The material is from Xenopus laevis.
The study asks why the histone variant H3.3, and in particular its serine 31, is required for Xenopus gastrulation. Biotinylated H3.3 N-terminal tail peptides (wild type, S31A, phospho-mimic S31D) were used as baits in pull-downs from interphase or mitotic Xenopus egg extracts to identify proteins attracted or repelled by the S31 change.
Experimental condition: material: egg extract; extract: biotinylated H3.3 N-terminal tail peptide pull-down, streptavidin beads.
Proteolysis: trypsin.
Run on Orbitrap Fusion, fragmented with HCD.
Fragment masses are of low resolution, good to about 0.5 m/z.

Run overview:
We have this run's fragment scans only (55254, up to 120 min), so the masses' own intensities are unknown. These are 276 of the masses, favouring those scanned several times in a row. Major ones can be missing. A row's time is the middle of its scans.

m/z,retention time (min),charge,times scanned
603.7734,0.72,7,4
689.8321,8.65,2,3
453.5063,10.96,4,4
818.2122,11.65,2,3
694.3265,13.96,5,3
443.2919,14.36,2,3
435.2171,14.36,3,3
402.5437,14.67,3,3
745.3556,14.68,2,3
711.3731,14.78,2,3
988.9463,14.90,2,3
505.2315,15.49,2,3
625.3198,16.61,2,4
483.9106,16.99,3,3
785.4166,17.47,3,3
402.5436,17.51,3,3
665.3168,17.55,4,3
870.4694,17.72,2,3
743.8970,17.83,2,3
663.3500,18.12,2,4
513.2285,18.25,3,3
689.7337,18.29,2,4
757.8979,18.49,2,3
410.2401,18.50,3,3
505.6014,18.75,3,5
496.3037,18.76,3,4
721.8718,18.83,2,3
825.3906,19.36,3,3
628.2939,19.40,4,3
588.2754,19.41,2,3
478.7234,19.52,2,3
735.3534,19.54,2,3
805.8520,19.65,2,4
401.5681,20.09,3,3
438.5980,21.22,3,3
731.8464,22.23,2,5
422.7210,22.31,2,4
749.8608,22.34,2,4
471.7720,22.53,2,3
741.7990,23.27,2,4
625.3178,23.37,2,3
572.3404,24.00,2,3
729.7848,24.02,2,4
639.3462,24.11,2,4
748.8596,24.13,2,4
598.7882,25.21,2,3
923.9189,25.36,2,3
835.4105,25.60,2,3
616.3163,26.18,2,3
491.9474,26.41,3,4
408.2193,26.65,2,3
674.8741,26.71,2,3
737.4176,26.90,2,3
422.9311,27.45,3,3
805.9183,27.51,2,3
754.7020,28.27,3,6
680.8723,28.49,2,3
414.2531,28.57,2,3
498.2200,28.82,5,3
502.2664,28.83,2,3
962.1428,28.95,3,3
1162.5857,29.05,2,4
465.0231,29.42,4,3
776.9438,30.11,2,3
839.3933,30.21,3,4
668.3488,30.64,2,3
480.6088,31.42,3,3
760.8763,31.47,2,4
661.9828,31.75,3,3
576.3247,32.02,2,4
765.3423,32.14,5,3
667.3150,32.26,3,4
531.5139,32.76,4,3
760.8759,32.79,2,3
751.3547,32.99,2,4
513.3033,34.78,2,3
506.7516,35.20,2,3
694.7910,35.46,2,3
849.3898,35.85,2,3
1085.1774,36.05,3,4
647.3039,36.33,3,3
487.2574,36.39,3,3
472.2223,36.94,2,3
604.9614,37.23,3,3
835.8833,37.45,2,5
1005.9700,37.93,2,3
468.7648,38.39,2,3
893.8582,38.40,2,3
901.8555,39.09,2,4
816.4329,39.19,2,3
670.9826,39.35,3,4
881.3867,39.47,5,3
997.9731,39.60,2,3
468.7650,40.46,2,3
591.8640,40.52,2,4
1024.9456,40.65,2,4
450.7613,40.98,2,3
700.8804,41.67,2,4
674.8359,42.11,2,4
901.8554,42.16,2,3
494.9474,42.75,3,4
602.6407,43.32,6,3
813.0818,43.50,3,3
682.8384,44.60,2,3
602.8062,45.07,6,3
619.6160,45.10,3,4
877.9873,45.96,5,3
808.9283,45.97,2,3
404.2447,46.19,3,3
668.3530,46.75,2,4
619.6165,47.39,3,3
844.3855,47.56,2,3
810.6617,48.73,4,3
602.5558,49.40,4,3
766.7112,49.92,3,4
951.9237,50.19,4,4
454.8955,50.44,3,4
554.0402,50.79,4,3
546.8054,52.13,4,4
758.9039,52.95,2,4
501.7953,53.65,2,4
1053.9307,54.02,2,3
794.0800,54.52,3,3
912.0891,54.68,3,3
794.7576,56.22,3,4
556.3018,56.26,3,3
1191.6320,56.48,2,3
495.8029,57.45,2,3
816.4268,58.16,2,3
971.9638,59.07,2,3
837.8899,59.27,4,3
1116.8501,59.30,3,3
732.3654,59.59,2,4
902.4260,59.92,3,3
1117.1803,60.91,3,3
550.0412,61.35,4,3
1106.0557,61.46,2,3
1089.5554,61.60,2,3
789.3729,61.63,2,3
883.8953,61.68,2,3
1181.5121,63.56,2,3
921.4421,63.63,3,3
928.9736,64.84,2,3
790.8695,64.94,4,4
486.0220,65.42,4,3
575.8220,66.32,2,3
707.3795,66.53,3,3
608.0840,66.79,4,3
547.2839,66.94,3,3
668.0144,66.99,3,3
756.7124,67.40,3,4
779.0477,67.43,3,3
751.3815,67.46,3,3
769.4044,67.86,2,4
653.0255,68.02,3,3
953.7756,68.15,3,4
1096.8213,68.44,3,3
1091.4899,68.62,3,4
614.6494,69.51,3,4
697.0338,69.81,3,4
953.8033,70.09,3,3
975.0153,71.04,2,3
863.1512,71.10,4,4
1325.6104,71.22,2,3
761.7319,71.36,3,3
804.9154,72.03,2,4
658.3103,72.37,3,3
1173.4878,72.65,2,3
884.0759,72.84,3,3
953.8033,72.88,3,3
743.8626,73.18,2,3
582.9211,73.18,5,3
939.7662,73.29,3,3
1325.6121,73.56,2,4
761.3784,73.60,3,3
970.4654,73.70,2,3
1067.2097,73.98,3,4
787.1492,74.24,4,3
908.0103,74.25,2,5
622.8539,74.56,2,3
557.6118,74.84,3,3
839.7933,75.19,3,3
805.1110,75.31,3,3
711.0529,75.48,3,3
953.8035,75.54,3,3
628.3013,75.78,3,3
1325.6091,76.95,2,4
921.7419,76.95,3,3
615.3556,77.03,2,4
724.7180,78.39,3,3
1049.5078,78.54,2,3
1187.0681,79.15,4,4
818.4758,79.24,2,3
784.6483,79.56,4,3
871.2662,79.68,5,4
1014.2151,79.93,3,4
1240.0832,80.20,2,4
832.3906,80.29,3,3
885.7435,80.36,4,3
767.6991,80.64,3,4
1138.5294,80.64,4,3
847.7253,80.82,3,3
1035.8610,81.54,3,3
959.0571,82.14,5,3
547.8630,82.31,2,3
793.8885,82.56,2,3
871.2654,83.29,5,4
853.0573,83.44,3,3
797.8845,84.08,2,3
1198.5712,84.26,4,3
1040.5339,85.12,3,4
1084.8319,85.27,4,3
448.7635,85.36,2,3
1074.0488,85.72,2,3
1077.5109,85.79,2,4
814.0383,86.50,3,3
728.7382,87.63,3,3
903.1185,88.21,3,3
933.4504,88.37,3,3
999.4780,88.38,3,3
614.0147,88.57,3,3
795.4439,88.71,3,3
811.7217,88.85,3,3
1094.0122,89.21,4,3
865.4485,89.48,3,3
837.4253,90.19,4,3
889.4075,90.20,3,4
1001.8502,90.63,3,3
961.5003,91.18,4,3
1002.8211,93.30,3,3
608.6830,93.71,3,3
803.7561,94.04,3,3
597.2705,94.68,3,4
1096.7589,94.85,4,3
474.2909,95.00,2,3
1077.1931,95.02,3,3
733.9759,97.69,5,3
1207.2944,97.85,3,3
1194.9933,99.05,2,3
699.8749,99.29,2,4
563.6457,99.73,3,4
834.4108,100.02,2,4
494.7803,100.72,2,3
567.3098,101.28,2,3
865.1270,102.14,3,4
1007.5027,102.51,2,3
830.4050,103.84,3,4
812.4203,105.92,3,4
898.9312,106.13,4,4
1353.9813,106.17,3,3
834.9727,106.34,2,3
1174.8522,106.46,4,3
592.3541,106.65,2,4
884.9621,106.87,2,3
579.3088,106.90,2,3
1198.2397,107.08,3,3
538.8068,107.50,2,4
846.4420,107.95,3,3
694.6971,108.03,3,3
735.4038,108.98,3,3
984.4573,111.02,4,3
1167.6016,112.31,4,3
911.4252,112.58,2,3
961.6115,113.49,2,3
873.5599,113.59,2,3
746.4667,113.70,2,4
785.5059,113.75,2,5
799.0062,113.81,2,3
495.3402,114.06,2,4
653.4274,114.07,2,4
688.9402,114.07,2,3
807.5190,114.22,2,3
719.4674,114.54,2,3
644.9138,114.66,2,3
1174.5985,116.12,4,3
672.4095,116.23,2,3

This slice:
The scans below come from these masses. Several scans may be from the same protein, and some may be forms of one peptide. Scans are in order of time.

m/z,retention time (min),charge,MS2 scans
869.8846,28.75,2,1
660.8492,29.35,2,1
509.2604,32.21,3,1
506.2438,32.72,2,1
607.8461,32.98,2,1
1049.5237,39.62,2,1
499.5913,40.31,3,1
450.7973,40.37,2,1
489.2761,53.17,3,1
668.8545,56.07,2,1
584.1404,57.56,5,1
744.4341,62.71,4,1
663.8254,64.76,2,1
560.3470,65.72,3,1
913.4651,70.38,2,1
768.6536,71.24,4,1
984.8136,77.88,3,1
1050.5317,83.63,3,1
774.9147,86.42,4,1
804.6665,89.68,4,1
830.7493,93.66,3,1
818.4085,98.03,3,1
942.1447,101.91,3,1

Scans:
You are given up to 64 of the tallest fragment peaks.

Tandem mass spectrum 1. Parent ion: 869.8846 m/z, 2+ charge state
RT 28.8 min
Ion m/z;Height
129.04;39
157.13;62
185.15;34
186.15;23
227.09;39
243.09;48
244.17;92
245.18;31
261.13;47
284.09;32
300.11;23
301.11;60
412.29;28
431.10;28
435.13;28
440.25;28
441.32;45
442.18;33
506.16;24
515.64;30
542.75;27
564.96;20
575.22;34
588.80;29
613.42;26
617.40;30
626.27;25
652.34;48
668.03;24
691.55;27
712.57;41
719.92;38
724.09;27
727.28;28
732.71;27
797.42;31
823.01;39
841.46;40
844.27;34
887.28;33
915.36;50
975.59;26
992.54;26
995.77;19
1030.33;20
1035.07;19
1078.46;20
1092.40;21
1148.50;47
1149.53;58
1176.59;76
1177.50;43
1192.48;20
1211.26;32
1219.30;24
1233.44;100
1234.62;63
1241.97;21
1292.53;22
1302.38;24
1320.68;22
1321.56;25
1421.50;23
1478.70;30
Assignments: {"y2+": 261.13, "y5+": 506.16, "b2+": 185.15, "b3+": 300.11, "b8+": 844.27, "b9+": 915.36, "b12+": 1176.59, "b12++": 588.80, "b13+": 1233.44, "b13++": 617.40, "b14+": 1320.68, "b16+": 1478.70, "y2-H2O+": 243.09, "b6-H2O+": 613.42, "a2+": 157.13, "a14+": 1292.53, "b15+ or y15-H2O+": 1421.50, "b12+ M+1": 1177.50, "b13+ M+1": 1234.62}
Possible sequences: {"ALDDTDRGAGGFGSTGQN": 0.99}
Protein: Deoxyuridine 5'-triphosphate nucleotidohydrolase (XELAEV_18018228mg, A0A974DES1)

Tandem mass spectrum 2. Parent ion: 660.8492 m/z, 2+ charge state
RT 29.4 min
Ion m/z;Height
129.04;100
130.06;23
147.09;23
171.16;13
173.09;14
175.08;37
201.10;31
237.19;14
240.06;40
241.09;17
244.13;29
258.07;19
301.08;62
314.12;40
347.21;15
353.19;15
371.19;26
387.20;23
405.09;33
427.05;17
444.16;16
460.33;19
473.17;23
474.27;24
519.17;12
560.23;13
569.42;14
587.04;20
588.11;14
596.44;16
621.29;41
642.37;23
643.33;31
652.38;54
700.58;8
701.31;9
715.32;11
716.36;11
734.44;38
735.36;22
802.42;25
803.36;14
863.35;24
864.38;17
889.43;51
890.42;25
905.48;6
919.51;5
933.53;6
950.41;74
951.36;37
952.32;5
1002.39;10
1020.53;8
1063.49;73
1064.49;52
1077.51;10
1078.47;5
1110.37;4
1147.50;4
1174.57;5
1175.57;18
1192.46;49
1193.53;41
Assignments: {"y1+": 175.08, "y4+": 474.27, "y5+": 621.29, "y6+": 734.44, "y7+": 863.35, "y8+": 950.41, "y9+": 1063.49, "y10+": 1192.46, "b2+": 258.07, "b3+": 371.19, "y8-NH3+": 933.53, "y10-H2O+": 1174.57, "y10-NH3+": 1175.57, "b2-H2O+": 240.06, "b3-H2O+": 353.19, "y6+ M+1": 735.36, "y8+ M+1": 951.36, "y9+ M+1": 1064.49, "y10+ M+1": 1193.53}
Possible sequences: {"KELSELFGNQR": 0.99}
Protein: Peroxiredoxin-5 (XELAEV_18022201mg, A0A974HNH0)

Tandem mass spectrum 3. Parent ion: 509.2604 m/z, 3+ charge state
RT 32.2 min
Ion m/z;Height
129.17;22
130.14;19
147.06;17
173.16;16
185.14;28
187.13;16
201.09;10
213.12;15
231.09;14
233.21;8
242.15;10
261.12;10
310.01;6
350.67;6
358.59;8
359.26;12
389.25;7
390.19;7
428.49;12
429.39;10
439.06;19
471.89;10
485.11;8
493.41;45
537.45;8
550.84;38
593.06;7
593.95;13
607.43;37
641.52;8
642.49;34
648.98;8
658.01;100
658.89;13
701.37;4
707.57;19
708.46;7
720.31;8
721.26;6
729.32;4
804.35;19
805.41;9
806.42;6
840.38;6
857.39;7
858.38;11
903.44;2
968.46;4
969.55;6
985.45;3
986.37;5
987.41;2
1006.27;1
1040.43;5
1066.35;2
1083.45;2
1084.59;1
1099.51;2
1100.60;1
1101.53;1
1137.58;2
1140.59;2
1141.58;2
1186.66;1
Assignments: none
Possible sequences: no peptide assigned

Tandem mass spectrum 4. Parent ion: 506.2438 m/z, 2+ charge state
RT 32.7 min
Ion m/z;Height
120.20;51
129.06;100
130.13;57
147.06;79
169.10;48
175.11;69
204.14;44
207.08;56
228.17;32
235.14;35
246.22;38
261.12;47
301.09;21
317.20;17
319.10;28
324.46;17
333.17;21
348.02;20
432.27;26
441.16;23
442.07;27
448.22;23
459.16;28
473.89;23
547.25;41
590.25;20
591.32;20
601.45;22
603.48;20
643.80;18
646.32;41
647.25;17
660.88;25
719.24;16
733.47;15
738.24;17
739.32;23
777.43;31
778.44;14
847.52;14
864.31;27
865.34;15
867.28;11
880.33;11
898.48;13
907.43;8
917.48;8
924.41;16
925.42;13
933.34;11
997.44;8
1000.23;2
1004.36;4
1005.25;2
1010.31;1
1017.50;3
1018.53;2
Assignments: {"y1+": 147.06, "y2+": 204.14, "y3+": 319.10, "y4+": 448.22, "y5+": 547.25, "y6+": 646.32, "y7+": 777.43, "y8+": 864.31, "b2+": 235.14, "y1-H2O+": 129.06, "y3-H2O+": 301.09, "a2+": 207.08, "y6+ M+1": 647.25, "y7+ M+1": 778.44}
Possible sequences: {"FSMVVEDGK": 0.99}
Protein: Peroxiredoxin-5 (XELAEV_18022201mg, A0A974HNH0)

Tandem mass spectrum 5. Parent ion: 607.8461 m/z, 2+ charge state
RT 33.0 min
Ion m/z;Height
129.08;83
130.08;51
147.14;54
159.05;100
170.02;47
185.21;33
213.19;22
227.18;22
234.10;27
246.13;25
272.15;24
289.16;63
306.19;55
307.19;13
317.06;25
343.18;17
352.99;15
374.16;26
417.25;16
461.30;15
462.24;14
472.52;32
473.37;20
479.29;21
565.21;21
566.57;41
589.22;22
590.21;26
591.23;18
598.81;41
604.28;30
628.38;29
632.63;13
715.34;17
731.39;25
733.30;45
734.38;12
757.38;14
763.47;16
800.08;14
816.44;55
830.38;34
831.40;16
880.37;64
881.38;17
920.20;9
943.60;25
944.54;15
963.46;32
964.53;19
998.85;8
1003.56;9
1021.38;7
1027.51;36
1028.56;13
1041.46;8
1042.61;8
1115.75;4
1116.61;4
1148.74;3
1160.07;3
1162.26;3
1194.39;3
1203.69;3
Assignments: {"y2+": 289.16, "y4+": 417.25, "y7+": 731.39, "y8+": 830.38, "y9+": 943.60, "y9++": 472.52, "b3+": 272.15, "y3-NH3+": 343.18, "precursor-H2O++": 598.81, "y8+ M+1": 831.40, "y9+ M+1": 944.54}
Possible sequences: {"TAVIVNSLGANR": 0.90}
Protein: Poly(ADP-ribose) polymerase family member 9 L homeolog isoform X1 (parp9.L, A0A1L8EV64)

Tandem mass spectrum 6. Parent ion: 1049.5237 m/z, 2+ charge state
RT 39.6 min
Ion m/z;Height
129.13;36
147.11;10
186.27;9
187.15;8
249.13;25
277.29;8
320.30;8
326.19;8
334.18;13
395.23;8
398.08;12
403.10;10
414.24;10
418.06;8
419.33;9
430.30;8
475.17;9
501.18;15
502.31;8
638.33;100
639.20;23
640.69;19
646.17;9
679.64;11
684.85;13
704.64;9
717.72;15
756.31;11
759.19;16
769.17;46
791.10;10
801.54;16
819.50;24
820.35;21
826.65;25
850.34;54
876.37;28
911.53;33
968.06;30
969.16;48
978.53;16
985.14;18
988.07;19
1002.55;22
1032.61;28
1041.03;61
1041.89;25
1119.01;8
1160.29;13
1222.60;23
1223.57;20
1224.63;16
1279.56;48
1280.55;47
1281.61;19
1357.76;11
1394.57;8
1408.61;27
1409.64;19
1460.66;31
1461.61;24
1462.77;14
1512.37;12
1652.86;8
Assignments: {"y3+": 501.18, "y4+": 638.33, "y6+": 850.34, "y7+": 978.53, "y9+": 1222.60, "y10+": 1279.56, "y11+": 1408.61, "y12++": 769.17, "y15++": 911.53, "y16++": 968.06, "b2+": 277.29, "b3+": 334.18, "b7+": 819.50, "b8+": 876.37, "b13+": 1460.66, "a2+": 249.13, "y4+ M+1": 639.20, "y9+ M+1": 1223.57, "y10+ M+1": 1280.55, "y11+ M+1": 1409.64, "b13+ M+1": 1461.61}
Possible sequences: {"YLGLDKEGPFKPDHYRY": 0.99}
Protein: Adenosylhomocysteinase A (ahcy-a, P51893) (or a close relative)

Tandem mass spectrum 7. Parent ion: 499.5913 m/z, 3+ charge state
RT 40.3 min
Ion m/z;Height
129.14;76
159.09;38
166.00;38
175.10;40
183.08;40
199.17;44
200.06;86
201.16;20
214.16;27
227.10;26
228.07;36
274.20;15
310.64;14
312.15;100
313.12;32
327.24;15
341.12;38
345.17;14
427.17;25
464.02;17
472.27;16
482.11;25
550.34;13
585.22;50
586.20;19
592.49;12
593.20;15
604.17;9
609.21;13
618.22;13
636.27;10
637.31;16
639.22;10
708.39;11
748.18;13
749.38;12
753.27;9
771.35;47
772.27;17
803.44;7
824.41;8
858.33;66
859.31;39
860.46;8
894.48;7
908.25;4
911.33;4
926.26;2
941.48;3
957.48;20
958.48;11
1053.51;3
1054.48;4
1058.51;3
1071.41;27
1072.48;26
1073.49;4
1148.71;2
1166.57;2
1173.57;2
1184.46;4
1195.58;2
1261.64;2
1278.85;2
Assignments: {"y1+": 175.10, "y2+": 312.15, "y3+": 427.17, "y5+": 585.22, "y6+": 771.35, "y7+": 858.33, "y8+": 957.48, "y9+": 1071.41, "y10+": 1184.46, "b2+": 200.06, "b6+": 639.22, "y6-H2O+": 753.27, "y9-NH3+": 1054.48, "y10-H2O+": 1166.57, "b2-NH3+": 183.08, "b7-H2O+": 708.39, "b8-H2O+": 894.48, "b11++ or y10++": 593.20, "W immonium": 159.09, "y5+ M+1": 586.20, "y6+ M+1": 772.27, "y7+ M+1": 859.31, "y8+ M+1": 958.48}
Possible sequences: {"AQIINVSWSADHR": 0.99}
Protein: a variant or close relative of Dihydrolipoamide acetyltransferase component of pyruvate dehydrogenase complex (dbt.L, Q642P5)

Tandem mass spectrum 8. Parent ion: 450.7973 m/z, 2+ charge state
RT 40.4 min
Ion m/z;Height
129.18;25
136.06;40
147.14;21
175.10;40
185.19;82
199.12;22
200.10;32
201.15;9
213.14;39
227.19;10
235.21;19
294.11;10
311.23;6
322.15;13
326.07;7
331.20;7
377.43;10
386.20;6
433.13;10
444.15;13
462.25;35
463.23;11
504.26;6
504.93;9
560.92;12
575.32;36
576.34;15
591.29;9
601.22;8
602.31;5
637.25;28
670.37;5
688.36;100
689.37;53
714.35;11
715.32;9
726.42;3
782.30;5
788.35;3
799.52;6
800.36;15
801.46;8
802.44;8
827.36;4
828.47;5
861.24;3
Assignments: {"y1+": 175.10, "y4+": 462.25, "y5+": 575.32, "y6+": 688.36, "b2+": 213.14, "b7+": 726.42, "y4-H2O+": 444.15, "y6-H2O+": 670.37, "a2+": 185.19, "y4+ M+1": 463.23, "y5+ M+1": 576.34, "y6+ M+1": 689.37}
Possible sequences: {"VILISTVR": 0.95}
Protein: RNA helicase (XELAEV_18012344mg, A0A974DNL4)

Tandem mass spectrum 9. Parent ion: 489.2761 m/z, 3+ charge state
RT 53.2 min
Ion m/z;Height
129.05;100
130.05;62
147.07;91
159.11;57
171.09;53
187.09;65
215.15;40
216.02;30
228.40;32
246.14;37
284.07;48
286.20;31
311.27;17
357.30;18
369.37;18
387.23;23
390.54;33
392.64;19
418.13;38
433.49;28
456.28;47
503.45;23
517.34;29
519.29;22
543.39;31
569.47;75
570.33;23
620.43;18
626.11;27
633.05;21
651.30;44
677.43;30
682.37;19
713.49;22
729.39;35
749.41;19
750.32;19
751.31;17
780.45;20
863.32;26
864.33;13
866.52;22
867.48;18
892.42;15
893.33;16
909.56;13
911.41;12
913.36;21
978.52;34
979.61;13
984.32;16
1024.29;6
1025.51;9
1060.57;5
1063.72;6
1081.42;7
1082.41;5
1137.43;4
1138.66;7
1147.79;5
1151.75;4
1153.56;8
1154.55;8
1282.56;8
Assignments: {"y1+": 147.07, "y2+": 246.14, "y4+": 456.28, "y5+": 543.39, "y6+": 729.39, "y7+": 866.52, "y10+": 1137.43, "y10++": 569.47, "y11++": 626.11, "b7++": 369.37, "y1-H2O+": 129.05, "b12-H2O++": 651.30, "W immonium": 159.11}
Possible sequences: {"NTISALHWSPLVK": 0.99}
Protein: Gem-associated protein 5-like isoform X1 (LOC108710817, A0A8J1MKQ4)

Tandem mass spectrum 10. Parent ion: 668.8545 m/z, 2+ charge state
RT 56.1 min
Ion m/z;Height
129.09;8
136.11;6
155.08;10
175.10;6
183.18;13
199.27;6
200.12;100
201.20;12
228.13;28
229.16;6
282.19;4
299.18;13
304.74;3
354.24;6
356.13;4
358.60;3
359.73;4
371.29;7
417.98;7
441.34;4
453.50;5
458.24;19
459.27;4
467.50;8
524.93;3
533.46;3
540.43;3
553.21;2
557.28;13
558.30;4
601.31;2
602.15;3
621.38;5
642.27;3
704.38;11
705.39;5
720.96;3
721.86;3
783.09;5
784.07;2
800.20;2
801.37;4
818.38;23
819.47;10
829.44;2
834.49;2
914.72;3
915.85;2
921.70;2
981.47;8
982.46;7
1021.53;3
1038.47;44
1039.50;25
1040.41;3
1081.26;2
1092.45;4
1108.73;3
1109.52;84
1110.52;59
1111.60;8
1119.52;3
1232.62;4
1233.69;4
Assignments: {"y1+": 175.10, "y3+": 371.29, "y4+": 458.24, "y5+": 557.28, "y6+": 704.38, "y7+": 818.38, "y8+": 981.47, "y9+": 1038.47, "y10+": 1109.52, "b2+": 228.13, "b3+": 299.18, "b4+": 356.13, "y3-NH3+": 354.24, "y7-NH3+": 801.37, "y9-NH3+": 1021.53, "y10-NH3+": 1092.45, "b3-NH3+": 282.19, "a2+": 200.12, "Y immonium": 136.11, "y4+ M+1": 459.27, "y5+ M+1": 558.30, "y6+ M+1": 705.39, "y7+ M+1": 819.47, "y9+ M+1": 1039.50, "y10+ M+1": 1110.52}
Possible sequences: {"NIAGYNFVSPVR": 0.99}
Protein: Dipeptidyl peptidase 1 (ctsc.S, A0A974DKC5)

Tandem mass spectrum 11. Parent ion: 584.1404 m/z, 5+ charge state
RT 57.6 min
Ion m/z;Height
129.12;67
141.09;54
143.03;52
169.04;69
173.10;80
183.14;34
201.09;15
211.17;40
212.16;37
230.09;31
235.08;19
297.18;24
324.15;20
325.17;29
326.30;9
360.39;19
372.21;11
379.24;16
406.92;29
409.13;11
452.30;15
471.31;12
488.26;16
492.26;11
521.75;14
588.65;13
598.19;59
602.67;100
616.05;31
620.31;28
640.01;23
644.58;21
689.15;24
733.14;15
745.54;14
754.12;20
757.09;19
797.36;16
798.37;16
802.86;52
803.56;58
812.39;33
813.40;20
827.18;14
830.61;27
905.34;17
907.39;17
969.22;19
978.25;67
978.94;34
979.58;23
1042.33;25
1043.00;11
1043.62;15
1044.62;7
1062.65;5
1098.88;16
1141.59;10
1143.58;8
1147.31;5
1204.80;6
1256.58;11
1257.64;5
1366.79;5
Assignments: {"y4+": 488.26, "y7+": 812.39, "y7++": 406.92, "y8++": 471.31, "y10+": 1141.59, "y11+": 1256.58, "y14++": 757.09, "y15++": 830.61, "y18++": 978.25, "y20++": 1098.88, "y22+++": 802.86, "b2+": 143.03, "b3+": 230.09, "y1-H2O+": 129.12, "y5-H2O+": 598.19, "y12-H2O+": 1366.79, "b4-H2O+": 325.17, "b20-H2O++": 979.58, "y19++ or y9+": 1042.33, "y7+ M+1": 813.40}
Possible sequences: {"AASIPAPLIKPVVFAGKDVTEPVKGFHK": 0.99}
Protein: Dihydrolipoamide acetyltransferase component of pyruvate dehydrogenase complex (dbt.L, Q642P5)

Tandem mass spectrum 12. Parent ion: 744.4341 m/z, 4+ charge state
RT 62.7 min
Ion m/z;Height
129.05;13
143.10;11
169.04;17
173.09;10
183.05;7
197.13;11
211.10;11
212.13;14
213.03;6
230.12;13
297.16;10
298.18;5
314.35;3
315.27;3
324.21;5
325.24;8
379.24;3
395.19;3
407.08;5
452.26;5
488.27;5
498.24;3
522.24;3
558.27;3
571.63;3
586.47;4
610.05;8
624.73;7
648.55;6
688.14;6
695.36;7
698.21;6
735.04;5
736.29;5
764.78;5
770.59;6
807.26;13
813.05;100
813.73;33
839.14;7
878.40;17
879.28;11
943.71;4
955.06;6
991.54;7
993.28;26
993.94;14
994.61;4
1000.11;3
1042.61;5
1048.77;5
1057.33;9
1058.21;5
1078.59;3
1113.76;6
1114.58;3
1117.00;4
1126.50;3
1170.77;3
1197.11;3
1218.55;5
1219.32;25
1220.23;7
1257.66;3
Assignments: {"y4+": 488.27, "y9+": 1042.61, "y18++": 993.28, "y19++": 1057.33, "y20++": 1113.76, "y22+++": 813.05, "y24+++": 878.40, "b2+": 143.10, "b3+": 230.12, "y1-H2O+": 129.05, "b3-H2O+": 212.13, "b4-H2O+": 325.24}
Possible sequences: {"AASIPVPLIKPVVFTGKDVTEPVKGFHK": 0.90}
Protein: a variant or close relative of Dihydrolipoamide acetyltransferase component of pyruvate dehydrogenase complex (dbt.L, Q642P5)

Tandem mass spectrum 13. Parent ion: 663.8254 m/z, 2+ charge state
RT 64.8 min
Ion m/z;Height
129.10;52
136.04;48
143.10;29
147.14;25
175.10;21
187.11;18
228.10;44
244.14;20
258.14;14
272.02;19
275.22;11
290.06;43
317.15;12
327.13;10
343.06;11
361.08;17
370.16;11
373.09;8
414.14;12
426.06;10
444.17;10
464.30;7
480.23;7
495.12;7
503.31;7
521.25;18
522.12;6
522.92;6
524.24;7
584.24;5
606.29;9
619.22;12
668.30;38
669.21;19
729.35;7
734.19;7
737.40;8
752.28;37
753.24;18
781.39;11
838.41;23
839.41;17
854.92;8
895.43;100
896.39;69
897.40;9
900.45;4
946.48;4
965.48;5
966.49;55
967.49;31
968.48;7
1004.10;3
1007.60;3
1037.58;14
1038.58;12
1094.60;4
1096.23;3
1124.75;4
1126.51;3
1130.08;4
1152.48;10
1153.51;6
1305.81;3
Assignments: {"y3+": 317.15, "y4+": 464.30, "y5+": 521.25, "y6+": 668.30, "y7+": 781.39, "y8+": 838.41, "y9+": 895.43, "y10+": 966.49, "y11+": 1037.58, "b3+": 290.06, "b4+": 361.08, "y2-H2O+": 228.10, "y5-H2O+": 503.31, "b3-H2O+": 272.02, "b4-H2O+": 343.06, "b5-H2O+": 414.14, "a2+": 147.14, "y1+ or b2+": 175.10, "b13+ or y12+": 1152.48, "y5+ M+1": 522.12, "y6+ M+1": 669.21, "y9+ M+1": 896.39, "y10+ M+1": 967.49}
Possible sequences: {"SSDAAGGLFGFAAR": 0.99}
Protein: Gem-associated protein 5-like isoform X1 (LOC108710817, A0A8J1MKQ4)

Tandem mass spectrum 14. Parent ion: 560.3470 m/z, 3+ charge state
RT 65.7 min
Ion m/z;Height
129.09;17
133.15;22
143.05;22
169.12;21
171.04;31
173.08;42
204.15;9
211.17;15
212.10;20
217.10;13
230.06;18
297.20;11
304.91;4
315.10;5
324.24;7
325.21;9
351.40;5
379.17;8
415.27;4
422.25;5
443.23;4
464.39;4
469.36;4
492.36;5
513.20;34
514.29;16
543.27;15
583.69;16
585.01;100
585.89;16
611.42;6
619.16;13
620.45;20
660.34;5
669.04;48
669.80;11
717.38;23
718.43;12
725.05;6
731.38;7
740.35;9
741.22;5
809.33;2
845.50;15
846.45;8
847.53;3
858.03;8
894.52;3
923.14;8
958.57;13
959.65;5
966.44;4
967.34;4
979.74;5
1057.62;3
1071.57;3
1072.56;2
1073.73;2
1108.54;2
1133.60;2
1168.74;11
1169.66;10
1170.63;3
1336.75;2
Assignments: {"y2+": 204.15, "y7+": 717.38, "y8+": 845.50, "y9+": 958.57, "y10+": 1071.57, "y11+": 1168.74, "y11++": 585.01, "y13+": 1336.75, "y13++": 669.04, "y15+++": 513.20, "b2+": 143.05, "b3+": 230.06, "y1-H2O+": 129.09, "b3-H2O+": 212.10, "b4-H2O+": 325.21, "y6+ or y12++": 620.45, "y7+ M+1": 718.43, "y8+ M+1": 846.45, "y9+ M+1": 959.65, "y10+ M+1": 1072.56, "y11+ M+1": 1169.66}
Possible sequences: {"AASIPAPLIKPVVFAGK": 0.99}
Protein: Dihydrolipoamide acetyltransferase component of pyruvate dehydrogenase complex (dbt.L, Q642P5)

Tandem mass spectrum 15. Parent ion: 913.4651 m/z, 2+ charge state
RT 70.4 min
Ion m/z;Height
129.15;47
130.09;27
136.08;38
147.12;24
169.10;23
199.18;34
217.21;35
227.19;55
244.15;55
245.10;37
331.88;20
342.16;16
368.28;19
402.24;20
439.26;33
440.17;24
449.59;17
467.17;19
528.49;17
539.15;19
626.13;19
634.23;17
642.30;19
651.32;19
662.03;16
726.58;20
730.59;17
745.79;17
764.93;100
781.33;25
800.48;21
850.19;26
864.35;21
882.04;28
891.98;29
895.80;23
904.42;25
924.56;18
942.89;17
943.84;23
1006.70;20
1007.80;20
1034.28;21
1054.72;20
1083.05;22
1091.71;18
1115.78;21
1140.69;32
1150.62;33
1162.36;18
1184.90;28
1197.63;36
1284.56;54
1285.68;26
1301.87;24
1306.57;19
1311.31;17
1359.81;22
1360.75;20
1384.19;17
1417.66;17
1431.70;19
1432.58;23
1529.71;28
Assignments: {"y1+": 147.12, "y3+": 439.26, "y5+": 651.32, "y8+": 924.56, "y10+": 1140.69, "y11+": 1197.63, "y12+": 1284.56, "y13+": 1431.70, "y14++": 764.93, "y15++": 800.48, "b2+": 227.19, "y1-H2O+": 129.15, "a2+": 199.18, "precursor-H2O++": 904.42, "Y immonium": 136.08, "y12+ M+1": 1285.68}
Possible sequences: {"LLAPFSGSEGSELVYEK": 0.99}
Protein: Poly(ADP-ribose) polymerase family member 9 L homeolog isoform X1 (parp9.L, A0A1L8EV64)

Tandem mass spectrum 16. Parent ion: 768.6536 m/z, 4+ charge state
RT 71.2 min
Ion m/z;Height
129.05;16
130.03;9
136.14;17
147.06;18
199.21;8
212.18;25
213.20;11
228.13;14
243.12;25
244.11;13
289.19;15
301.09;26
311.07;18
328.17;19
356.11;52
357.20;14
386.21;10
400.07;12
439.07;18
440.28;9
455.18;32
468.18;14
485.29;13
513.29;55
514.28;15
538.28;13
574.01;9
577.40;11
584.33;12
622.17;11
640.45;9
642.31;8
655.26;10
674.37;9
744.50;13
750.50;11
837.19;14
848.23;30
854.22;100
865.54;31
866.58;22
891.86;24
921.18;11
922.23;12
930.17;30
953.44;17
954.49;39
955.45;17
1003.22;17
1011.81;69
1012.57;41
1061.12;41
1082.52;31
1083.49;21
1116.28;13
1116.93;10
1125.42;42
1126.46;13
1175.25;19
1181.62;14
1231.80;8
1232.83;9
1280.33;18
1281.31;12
Assignments: {"y1+": 147.06, "y5+": 622.17, "y11++": 674.37, "y15++": 837.19, "y16++": 865.54, "y17++": 930.17, "y18++": 1011.81, "y19++": 1061.12, "y20++": 1125.42, "y20+++": 750.50, "y22++": 1231.80, "y23++": 1280.33, "b4+": 400.07, "b5+": 513.29, "y2-H2O+": 243.12, "a5+": 485.29, "a2+ or y1-H2O+": 129.05, "y23+++ or b17-H2O++": 854.22, "Y immonium": 136.14, "b5+ M+1": 514.28}
Possible sequences: {"VGDQLPNVQVYEGGPGNKVNIRDLFTNK": 0.90}
Protein: Peroxiredoxin-5 (XELAEV_18022201mg, A0A974HNH0)

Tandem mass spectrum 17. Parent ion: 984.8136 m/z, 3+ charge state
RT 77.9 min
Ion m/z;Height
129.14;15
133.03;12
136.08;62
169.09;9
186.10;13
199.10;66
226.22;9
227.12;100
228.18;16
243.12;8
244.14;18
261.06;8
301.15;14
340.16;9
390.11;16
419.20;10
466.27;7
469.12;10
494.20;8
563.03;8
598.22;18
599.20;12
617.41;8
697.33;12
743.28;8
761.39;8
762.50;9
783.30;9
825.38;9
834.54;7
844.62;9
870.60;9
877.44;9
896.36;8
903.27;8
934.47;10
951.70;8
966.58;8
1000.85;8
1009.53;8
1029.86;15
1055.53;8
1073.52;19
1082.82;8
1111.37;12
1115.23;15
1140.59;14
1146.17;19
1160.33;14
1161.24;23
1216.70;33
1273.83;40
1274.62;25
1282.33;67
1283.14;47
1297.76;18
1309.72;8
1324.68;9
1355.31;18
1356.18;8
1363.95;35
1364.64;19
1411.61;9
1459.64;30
Assignments: {"y1+": 133.03, "y2+": 261.06, "y4+": 419.20, "y6+": 563.03, "y14+": 1324.68, "y17++": 834.54, "y25++": 1282.33, "y26++": 1363.95, "b2+": 227.12, "b3+": 390.11, "b8++": 494.20, "b17++": 1000.85, "b18++": 1029.86, "y2-H2O+": 243.12, "y3-NH3+": 301.15, "y10-H2O+": 877.44, "y17-H2O++": 825.38, "a2+": 199.10, "y2-NH3+ or b4++": 244.14, "Y immonium": 136.08}
Possible sequences: {"ILYPELEEVKALDDTDRGAGGFGSTGQN": 0.90}
Protein: Deoxyuridine 5'-triphosphate nucleotidohydrolase (XELAEV_18018228mg, A0A974DES1)

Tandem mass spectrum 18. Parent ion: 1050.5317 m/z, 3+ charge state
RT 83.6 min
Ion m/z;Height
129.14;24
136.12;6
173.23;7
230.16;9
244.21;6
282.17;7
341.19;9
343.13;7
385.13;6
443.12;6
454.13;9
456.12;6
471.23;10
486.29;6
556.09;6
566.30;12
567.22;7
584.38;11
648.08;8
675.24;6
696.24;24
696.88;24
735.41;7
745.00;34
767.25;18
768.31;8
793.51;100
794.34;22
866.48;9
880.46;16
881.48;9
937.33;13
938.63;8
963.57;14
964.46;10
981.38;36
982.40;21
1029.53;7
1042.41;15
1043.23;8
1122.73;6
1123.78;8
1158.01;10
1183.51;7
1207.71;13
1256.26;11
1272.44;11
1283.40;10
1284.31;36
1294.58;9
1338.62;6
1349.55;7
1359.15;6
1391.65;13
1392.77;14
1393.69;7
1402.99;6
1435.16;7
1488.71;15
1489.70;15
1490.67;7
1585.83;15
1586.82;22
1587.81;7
Assignments: {"y11+": 1294.58, "y11++": 648.08, "y12+": 1391.65, "y12++": 696.24, "y13+": 1488.71, "y13++": 745.00, "y14+": 1585.83, "y14++": 793.51, "y23++": 1283.40, "b2+": 230.16, "b5+": 471.23, "b6+": 584.38, "b17++": 880.46, "y1-H2O+": 129.14, "y3-H2O+": 385.13, "b5-NH3+": 454.13, "b6-H2O+": 566.30, "b4-NH3+ or b7++": 341.19, "y13+ M+1": 1489.70}
Possible sequences: {"QTGAILPPSPQMEITPPPPTFETSTQQQK": 0.90}
Protein: a variant or close relative of Dihydrolipoamide acetyltransferase component of pyruvate dehydrogenase complex (dbt.L, Q642P5)

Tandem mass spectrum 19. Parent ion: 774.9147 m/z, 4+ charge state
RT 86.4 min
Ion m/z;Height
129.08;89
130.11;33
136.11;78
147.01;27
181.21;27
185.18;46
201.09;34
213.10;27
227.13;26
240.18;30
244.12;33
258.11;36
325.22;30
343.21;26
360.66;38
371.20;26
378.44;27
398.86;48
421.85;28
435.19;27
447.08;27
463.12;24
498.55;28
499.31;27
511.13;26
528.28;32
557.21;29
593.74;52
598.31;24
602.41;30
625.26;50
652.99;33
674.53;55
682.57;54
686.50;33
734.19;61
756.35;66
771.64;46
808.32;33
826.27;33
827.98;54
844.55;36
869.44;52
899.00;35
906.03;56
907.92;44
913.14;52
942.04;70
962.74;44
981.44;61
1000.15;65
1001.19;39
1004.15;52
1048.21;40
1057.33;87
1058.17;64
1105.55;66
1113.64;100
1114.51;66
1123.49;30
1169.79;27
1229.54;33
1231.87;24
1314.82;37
Assignments: {"y1+": 147.01, "y5+": 598.31, "y9+": 1113.64, "y9++": 557.21, "y14++": 827.98, "y19++": 1057.33, "b5+": 511.13, "b6+": 625.26, "b7+": 756.35, "b8+": 869.44, "b8++": 435.19, "y1-H2O+": 129.08, "y17++ or b18++": 942.04, "Y immonium": 136.11, "y9+ M+1": 1114.51}
Possible sequences: {"DGKPLNMILDDGGDLTNLVHSKYPQLLK isolated at M+2": 0.85, "DGKPLNMILDDGGDLTN[Deamidated]LVHSKYPQLLK isolated at M+1": 0.05}
Protein: Adenosylhomocysteinase A (ahcy-a, P51893)

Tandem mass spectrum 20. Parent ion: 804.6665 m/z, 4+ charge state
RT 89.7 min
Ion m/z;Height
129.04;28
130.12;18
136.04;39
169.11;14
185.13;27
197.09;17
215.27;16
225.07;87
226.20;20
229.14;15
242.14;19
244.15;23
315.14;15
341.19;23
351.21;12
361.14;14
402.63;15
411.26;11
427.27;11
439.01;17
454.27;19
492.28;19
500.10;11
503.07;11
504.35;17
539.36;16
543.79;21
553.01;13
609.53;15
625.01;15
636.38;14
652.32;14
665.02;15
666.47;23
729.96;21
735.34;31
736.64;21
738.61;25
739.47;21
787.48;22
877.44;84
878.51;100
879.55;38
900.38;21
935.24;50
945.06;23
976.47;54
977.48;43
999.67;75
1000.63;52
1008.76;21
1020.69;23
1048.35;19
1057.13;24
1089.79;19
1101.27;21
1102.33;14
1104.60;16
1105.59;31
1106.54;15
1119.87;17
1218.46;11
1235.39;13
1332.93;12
Assignments: {"y3+": 361.14, "y4+": 492.28, "y6+": 735.34, "y8+": 877.44, "y9+": 976.47, "y10+": 1104.60, "y10++": 553.01, "b2+": 225.07, "b16++": 935.24, "b17++": 999.67, "y1-H2O+": 129.04, "a2+": 197.09, "Y immonium": 136.04, "y9+ M+1": 977.48}
Possible sequences: {"SHPSILKIPNELFYDNELQVAANEMITK isolated at M+1": 0.80}
Protein: RNA helicase (XELAEV_18012344mg, A0A974DNL4), if the peptide is right

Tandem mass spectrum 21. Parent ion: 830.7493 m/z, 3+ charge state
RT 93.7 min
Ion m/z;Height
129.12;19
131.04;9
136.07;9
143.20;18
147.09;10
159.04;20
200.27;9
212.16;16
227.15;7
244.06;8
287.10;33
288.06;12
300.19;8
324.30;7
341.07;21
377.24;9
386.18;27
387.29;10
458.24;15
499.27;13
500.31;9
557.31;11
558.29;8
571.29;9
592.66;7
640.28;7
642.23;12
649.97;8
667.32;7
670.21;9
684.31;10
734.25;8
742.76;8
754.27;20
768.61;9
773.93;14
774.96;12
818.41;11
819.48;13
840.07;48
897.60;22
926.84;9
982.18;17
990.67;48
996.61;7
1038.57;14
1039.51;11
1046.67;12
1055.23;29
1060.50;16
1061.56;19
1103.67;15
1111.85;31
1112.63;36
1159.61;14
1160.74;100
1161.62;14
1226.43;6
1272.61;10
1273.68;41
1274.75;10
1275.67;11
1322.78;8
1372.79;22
Relative to scan 10, this peptide measures about 1153.53 Da heavier. The peaks in common include scan 10's y4+, y5+, y7+ and y9+.
Assignments: {"y4+": 458.24, "y5+": 557.31, "y7+": 818.41, "y9+": 1038.57, "y14++": 840.07, "y15++": 897.60, "y16++": 990.67, "y17++": 1055.23, "y18++": 1111.85, "y19++": 1160.74, "b18++": 1060.50, "a2+": 143.20, "Y immonium": 136.07, "W immonium": 159.04, "y9+ M+1": 1039.51}
Possible sequences: {"GLPNEWDWRNIAGYNFVSPVR": 0.99}
Protein: Dipeptidyl peptidase 1 (ctsc.S, A0A974DKC5)

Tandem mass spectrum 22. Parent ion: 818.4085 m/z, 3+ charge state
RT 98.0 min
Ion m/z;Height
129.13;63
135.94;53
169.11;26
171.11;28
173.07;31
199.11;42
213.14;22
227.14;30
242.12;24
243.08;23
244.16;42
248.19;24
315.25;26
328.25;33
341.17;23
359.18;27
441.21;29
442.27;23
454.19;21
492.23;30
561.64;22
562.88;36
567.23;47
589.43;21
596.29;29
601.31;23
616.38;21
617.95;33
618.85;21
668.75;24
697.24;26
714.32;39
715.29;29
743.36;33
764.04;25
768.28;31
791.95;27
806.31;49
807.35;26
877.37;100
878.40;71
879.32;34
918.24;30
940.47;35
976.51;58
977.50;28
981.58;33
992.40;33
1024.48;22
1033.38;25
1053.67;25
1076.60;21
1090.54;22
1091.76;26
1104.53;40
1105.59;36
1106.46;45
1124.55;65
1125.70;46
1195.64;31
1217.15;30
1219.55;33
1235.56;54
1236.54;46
Assignments: {"y2+": 248.19, "y4+": 492.23, "y7+": 806.31, "y9+": 976.51, "y10+": 1104.53, "b4+": 454.19, "b5+": 567.23, "b6+": 714.32, "b8+": 992.40, "b9+": 1106.46, "b10+": 1235.56, "y1-H2O+": 129.13, "b6-NH3+": 697.24, "y8+ or b7+": 877.37, "Y immonium": 135.94, "y7+ M+1": 807.35, "y9+ M+1": 977.50, "b10+ M+1": 1236.54}
Possible sequences: {"IPNELFYDNELQVAANEMITK isolated at M+1": 0.98}
Protein: RNA helicase (XELAEV_18012344mg, A0A974DNL4)

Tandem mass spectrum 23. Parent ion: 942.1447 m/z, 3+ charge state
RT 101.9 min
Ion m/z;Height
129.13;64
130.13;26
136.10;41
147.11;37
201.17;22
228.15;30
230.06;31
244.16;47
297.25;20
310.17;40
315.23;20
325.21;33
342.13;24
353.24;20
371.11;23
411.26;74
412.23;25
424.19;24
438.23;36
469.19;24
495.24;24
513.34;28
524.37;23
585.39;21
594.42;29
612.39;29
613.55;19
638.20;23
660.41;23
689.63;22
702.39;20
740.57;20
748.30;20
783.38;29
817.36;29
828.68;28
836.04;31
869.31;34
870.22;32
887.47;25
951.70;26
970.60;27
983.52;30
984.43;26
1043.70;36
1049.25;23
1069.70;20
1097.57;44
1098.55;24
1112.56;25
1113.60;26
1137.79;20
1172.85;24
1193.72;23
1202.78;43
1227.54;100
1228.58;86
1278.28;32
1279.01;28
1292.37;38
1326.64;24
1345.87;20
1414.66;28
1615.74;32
Assignments: {"y1+": 147.11, "y2+": 310.17, "y3+": 411.26, "y4+": 524.37, "y5+": 638.20, "y7+": 869.31, "y8+": 983.52, "y9+": 1112.56, "y10+": 1227.54, "y11+": 1326.64, "b3+": 230.06, "b6+": 513.34, "b7+": 612.39, "b8+": 740.57, "b9+": 887.47, "b11+": 1097.57, "y1-H2O+": 129.13, "y6-H2O+": 748.30, "b4-H2O+": 325.21, "b6-H2O+": 495.24, "b7-H2O+": 594.42, "b12-NH3+": 1193.72, "a4+": 315.23, "Y immonium": 136.10, "y3+ M+1": 412.23, "b11+ M+1": 1098.55, "y10+ M+1": 1228.58}
Possible sequences: {"AASLGLVQFPILNSSVDENCQNITYK": 0.99}
Protein: Dihydrolipoamide acetyltransferase component of pyruvate dehydrogenase complex (dbt.L, Q642P5)

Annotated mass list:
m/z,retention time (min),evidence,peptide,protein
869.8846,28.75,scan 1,ALDDTDRGAGGFGSTGQN,Deoxyuridine 5'-triphosphate nucleotidohydrolase (A0A974DES1)
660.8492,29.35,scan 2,KELSELFGNQR,Peroxiredoxin-5 (A0A974HNH0)
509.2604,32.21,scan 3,unknown,-
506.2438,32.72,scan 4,FSMVVEDGK,Peroxiredoxin-5 (A0A974HNH0)
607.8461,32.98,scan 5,TAVIVNSLGANR,parp9.L
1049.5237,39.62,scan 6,YLGLDKEGPFKPDHYRY,ahcy-a (or a close relative)
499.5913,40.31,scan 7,AQIINVSWSADHR,a variant or close relative of dbt.L
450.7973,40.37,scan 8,VILISTVR,RNA helicase (A0A974DNL4)
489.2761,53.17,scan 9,NTISALHWSPLVK,Gem-associated protein 5-like isoform X1 (A0A8J1MKQ4)
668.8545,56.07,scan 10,NIAGYNFVSPVR,ctsc.S
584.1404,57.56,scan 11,AASIPAPLIKPVVFAGKDVTEPVKGFHK,dbt.L
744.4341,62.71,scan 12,AASIPVPLIKPVVFTGKDVTEPVKGFHK,a variant or close relative of dbt.L
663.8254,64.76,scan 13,SSDAAGGLFGFAAR,Gem-associated protein 5-like isoform X1 (A0A8J1MKQ4)
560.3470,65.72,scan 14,AASIPAPLIKPVVFAGK,dbt.L
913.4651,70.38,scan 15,LLAPFSGSEGSELVYEK,parp9.L
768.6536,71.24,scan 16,VGDQLPNVQVYEGGPGNKVNIRDLFTNK,Peroxiredoxin-5 (A0A974HNH0)
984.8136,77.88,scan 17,ILYPELEEVKALDDTDRGAGGFGSTGQN,Deoxyuridine 5'-triphosphate nucleotidohydrolase (A0A974DES1)
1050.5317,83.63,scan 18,QTGAILPPSPQMEITPPPPTFETSTQQQK,a variant or close relative of dbt.L
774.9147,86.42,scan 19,DGKPLNMILDDGGDLTNLVHSKYPQLLK isolated at M+2,ahcy-a
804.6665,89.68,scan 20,SHPSILKIPNELFYDNELQVAANEMITK isolated at M+1 (uncertain),"RNA helicase (A0A974DNL4), if the peptide is right"
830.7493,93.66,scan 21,GLPNEWDWRNIAGYNFVSPVR,ctsc.S
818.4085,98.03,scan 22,IPNELFYDNELQVAANEMITK isolated at M+1,RNA helicase (A0A974DNL4)
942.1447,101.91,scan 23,AASLGLVQFPILNSSVDENCQNITYK,dbt.L

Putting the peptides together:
- Scans 1 and 17: 2 peptides of Deoxyuridine 5'-triphosphate nucleotidohydrolase (XELAEV_18018228mg, A0A974DES1). These scans cover residues 181-208 of its 208 residues.
- Scans 2, 4 and 16: 3 peptides of Peroxiredoxin-5 (XELAEV_18022201mg, A0A974HNH0). These scans cover residues 59-86, 169-179 and 183-191 of its 216 residues.
- Scans 5 and 15: 2 peptides of Poly(ADP-ribose) polymerase family member 9 L homeolog isoform X1 (parp9.L, A0A1L8EV64). These scans cover residues 59-75 and 371-382 of its 920 residues.
- Scans 6 and 19: 2 peptides of Adenosylhomocysteinase A (ahcy-a, P51893). These scans cover residues 122-149 and 417-433 of its 433 residues. 1 of the peptides could also come from a close relative.
- Scans 7, 11, 12, 14, 18 and 23: 6 peptides of Dihydrolipoamide acetyltransferase component of pyruvate dehydrogenase complex (dbt.L, Q642P5) or of its close relatives.
- Scans 8 and 22: 2 peptides of RNA helicase (XELAEV_18012344mg, A0A974DNL4). These scans cover residues 778-798 and 909-916 of its 1027 residues. Scan 20 may belong here too.
- Scans 9 and 13: 2 peptides of Gem-associated protein 5-like isoform X1 (LOC108710817, A0A8J1MKQ4). These scans cover residues 42-55 and 124-136 of its 1494 residues.
- Scans 10 and 21: 2 peptides of Dipeptidyl peptidase 1 (ctsc.S, A0A974DKC5). These scans cover residues 225-245 of its 458 residues.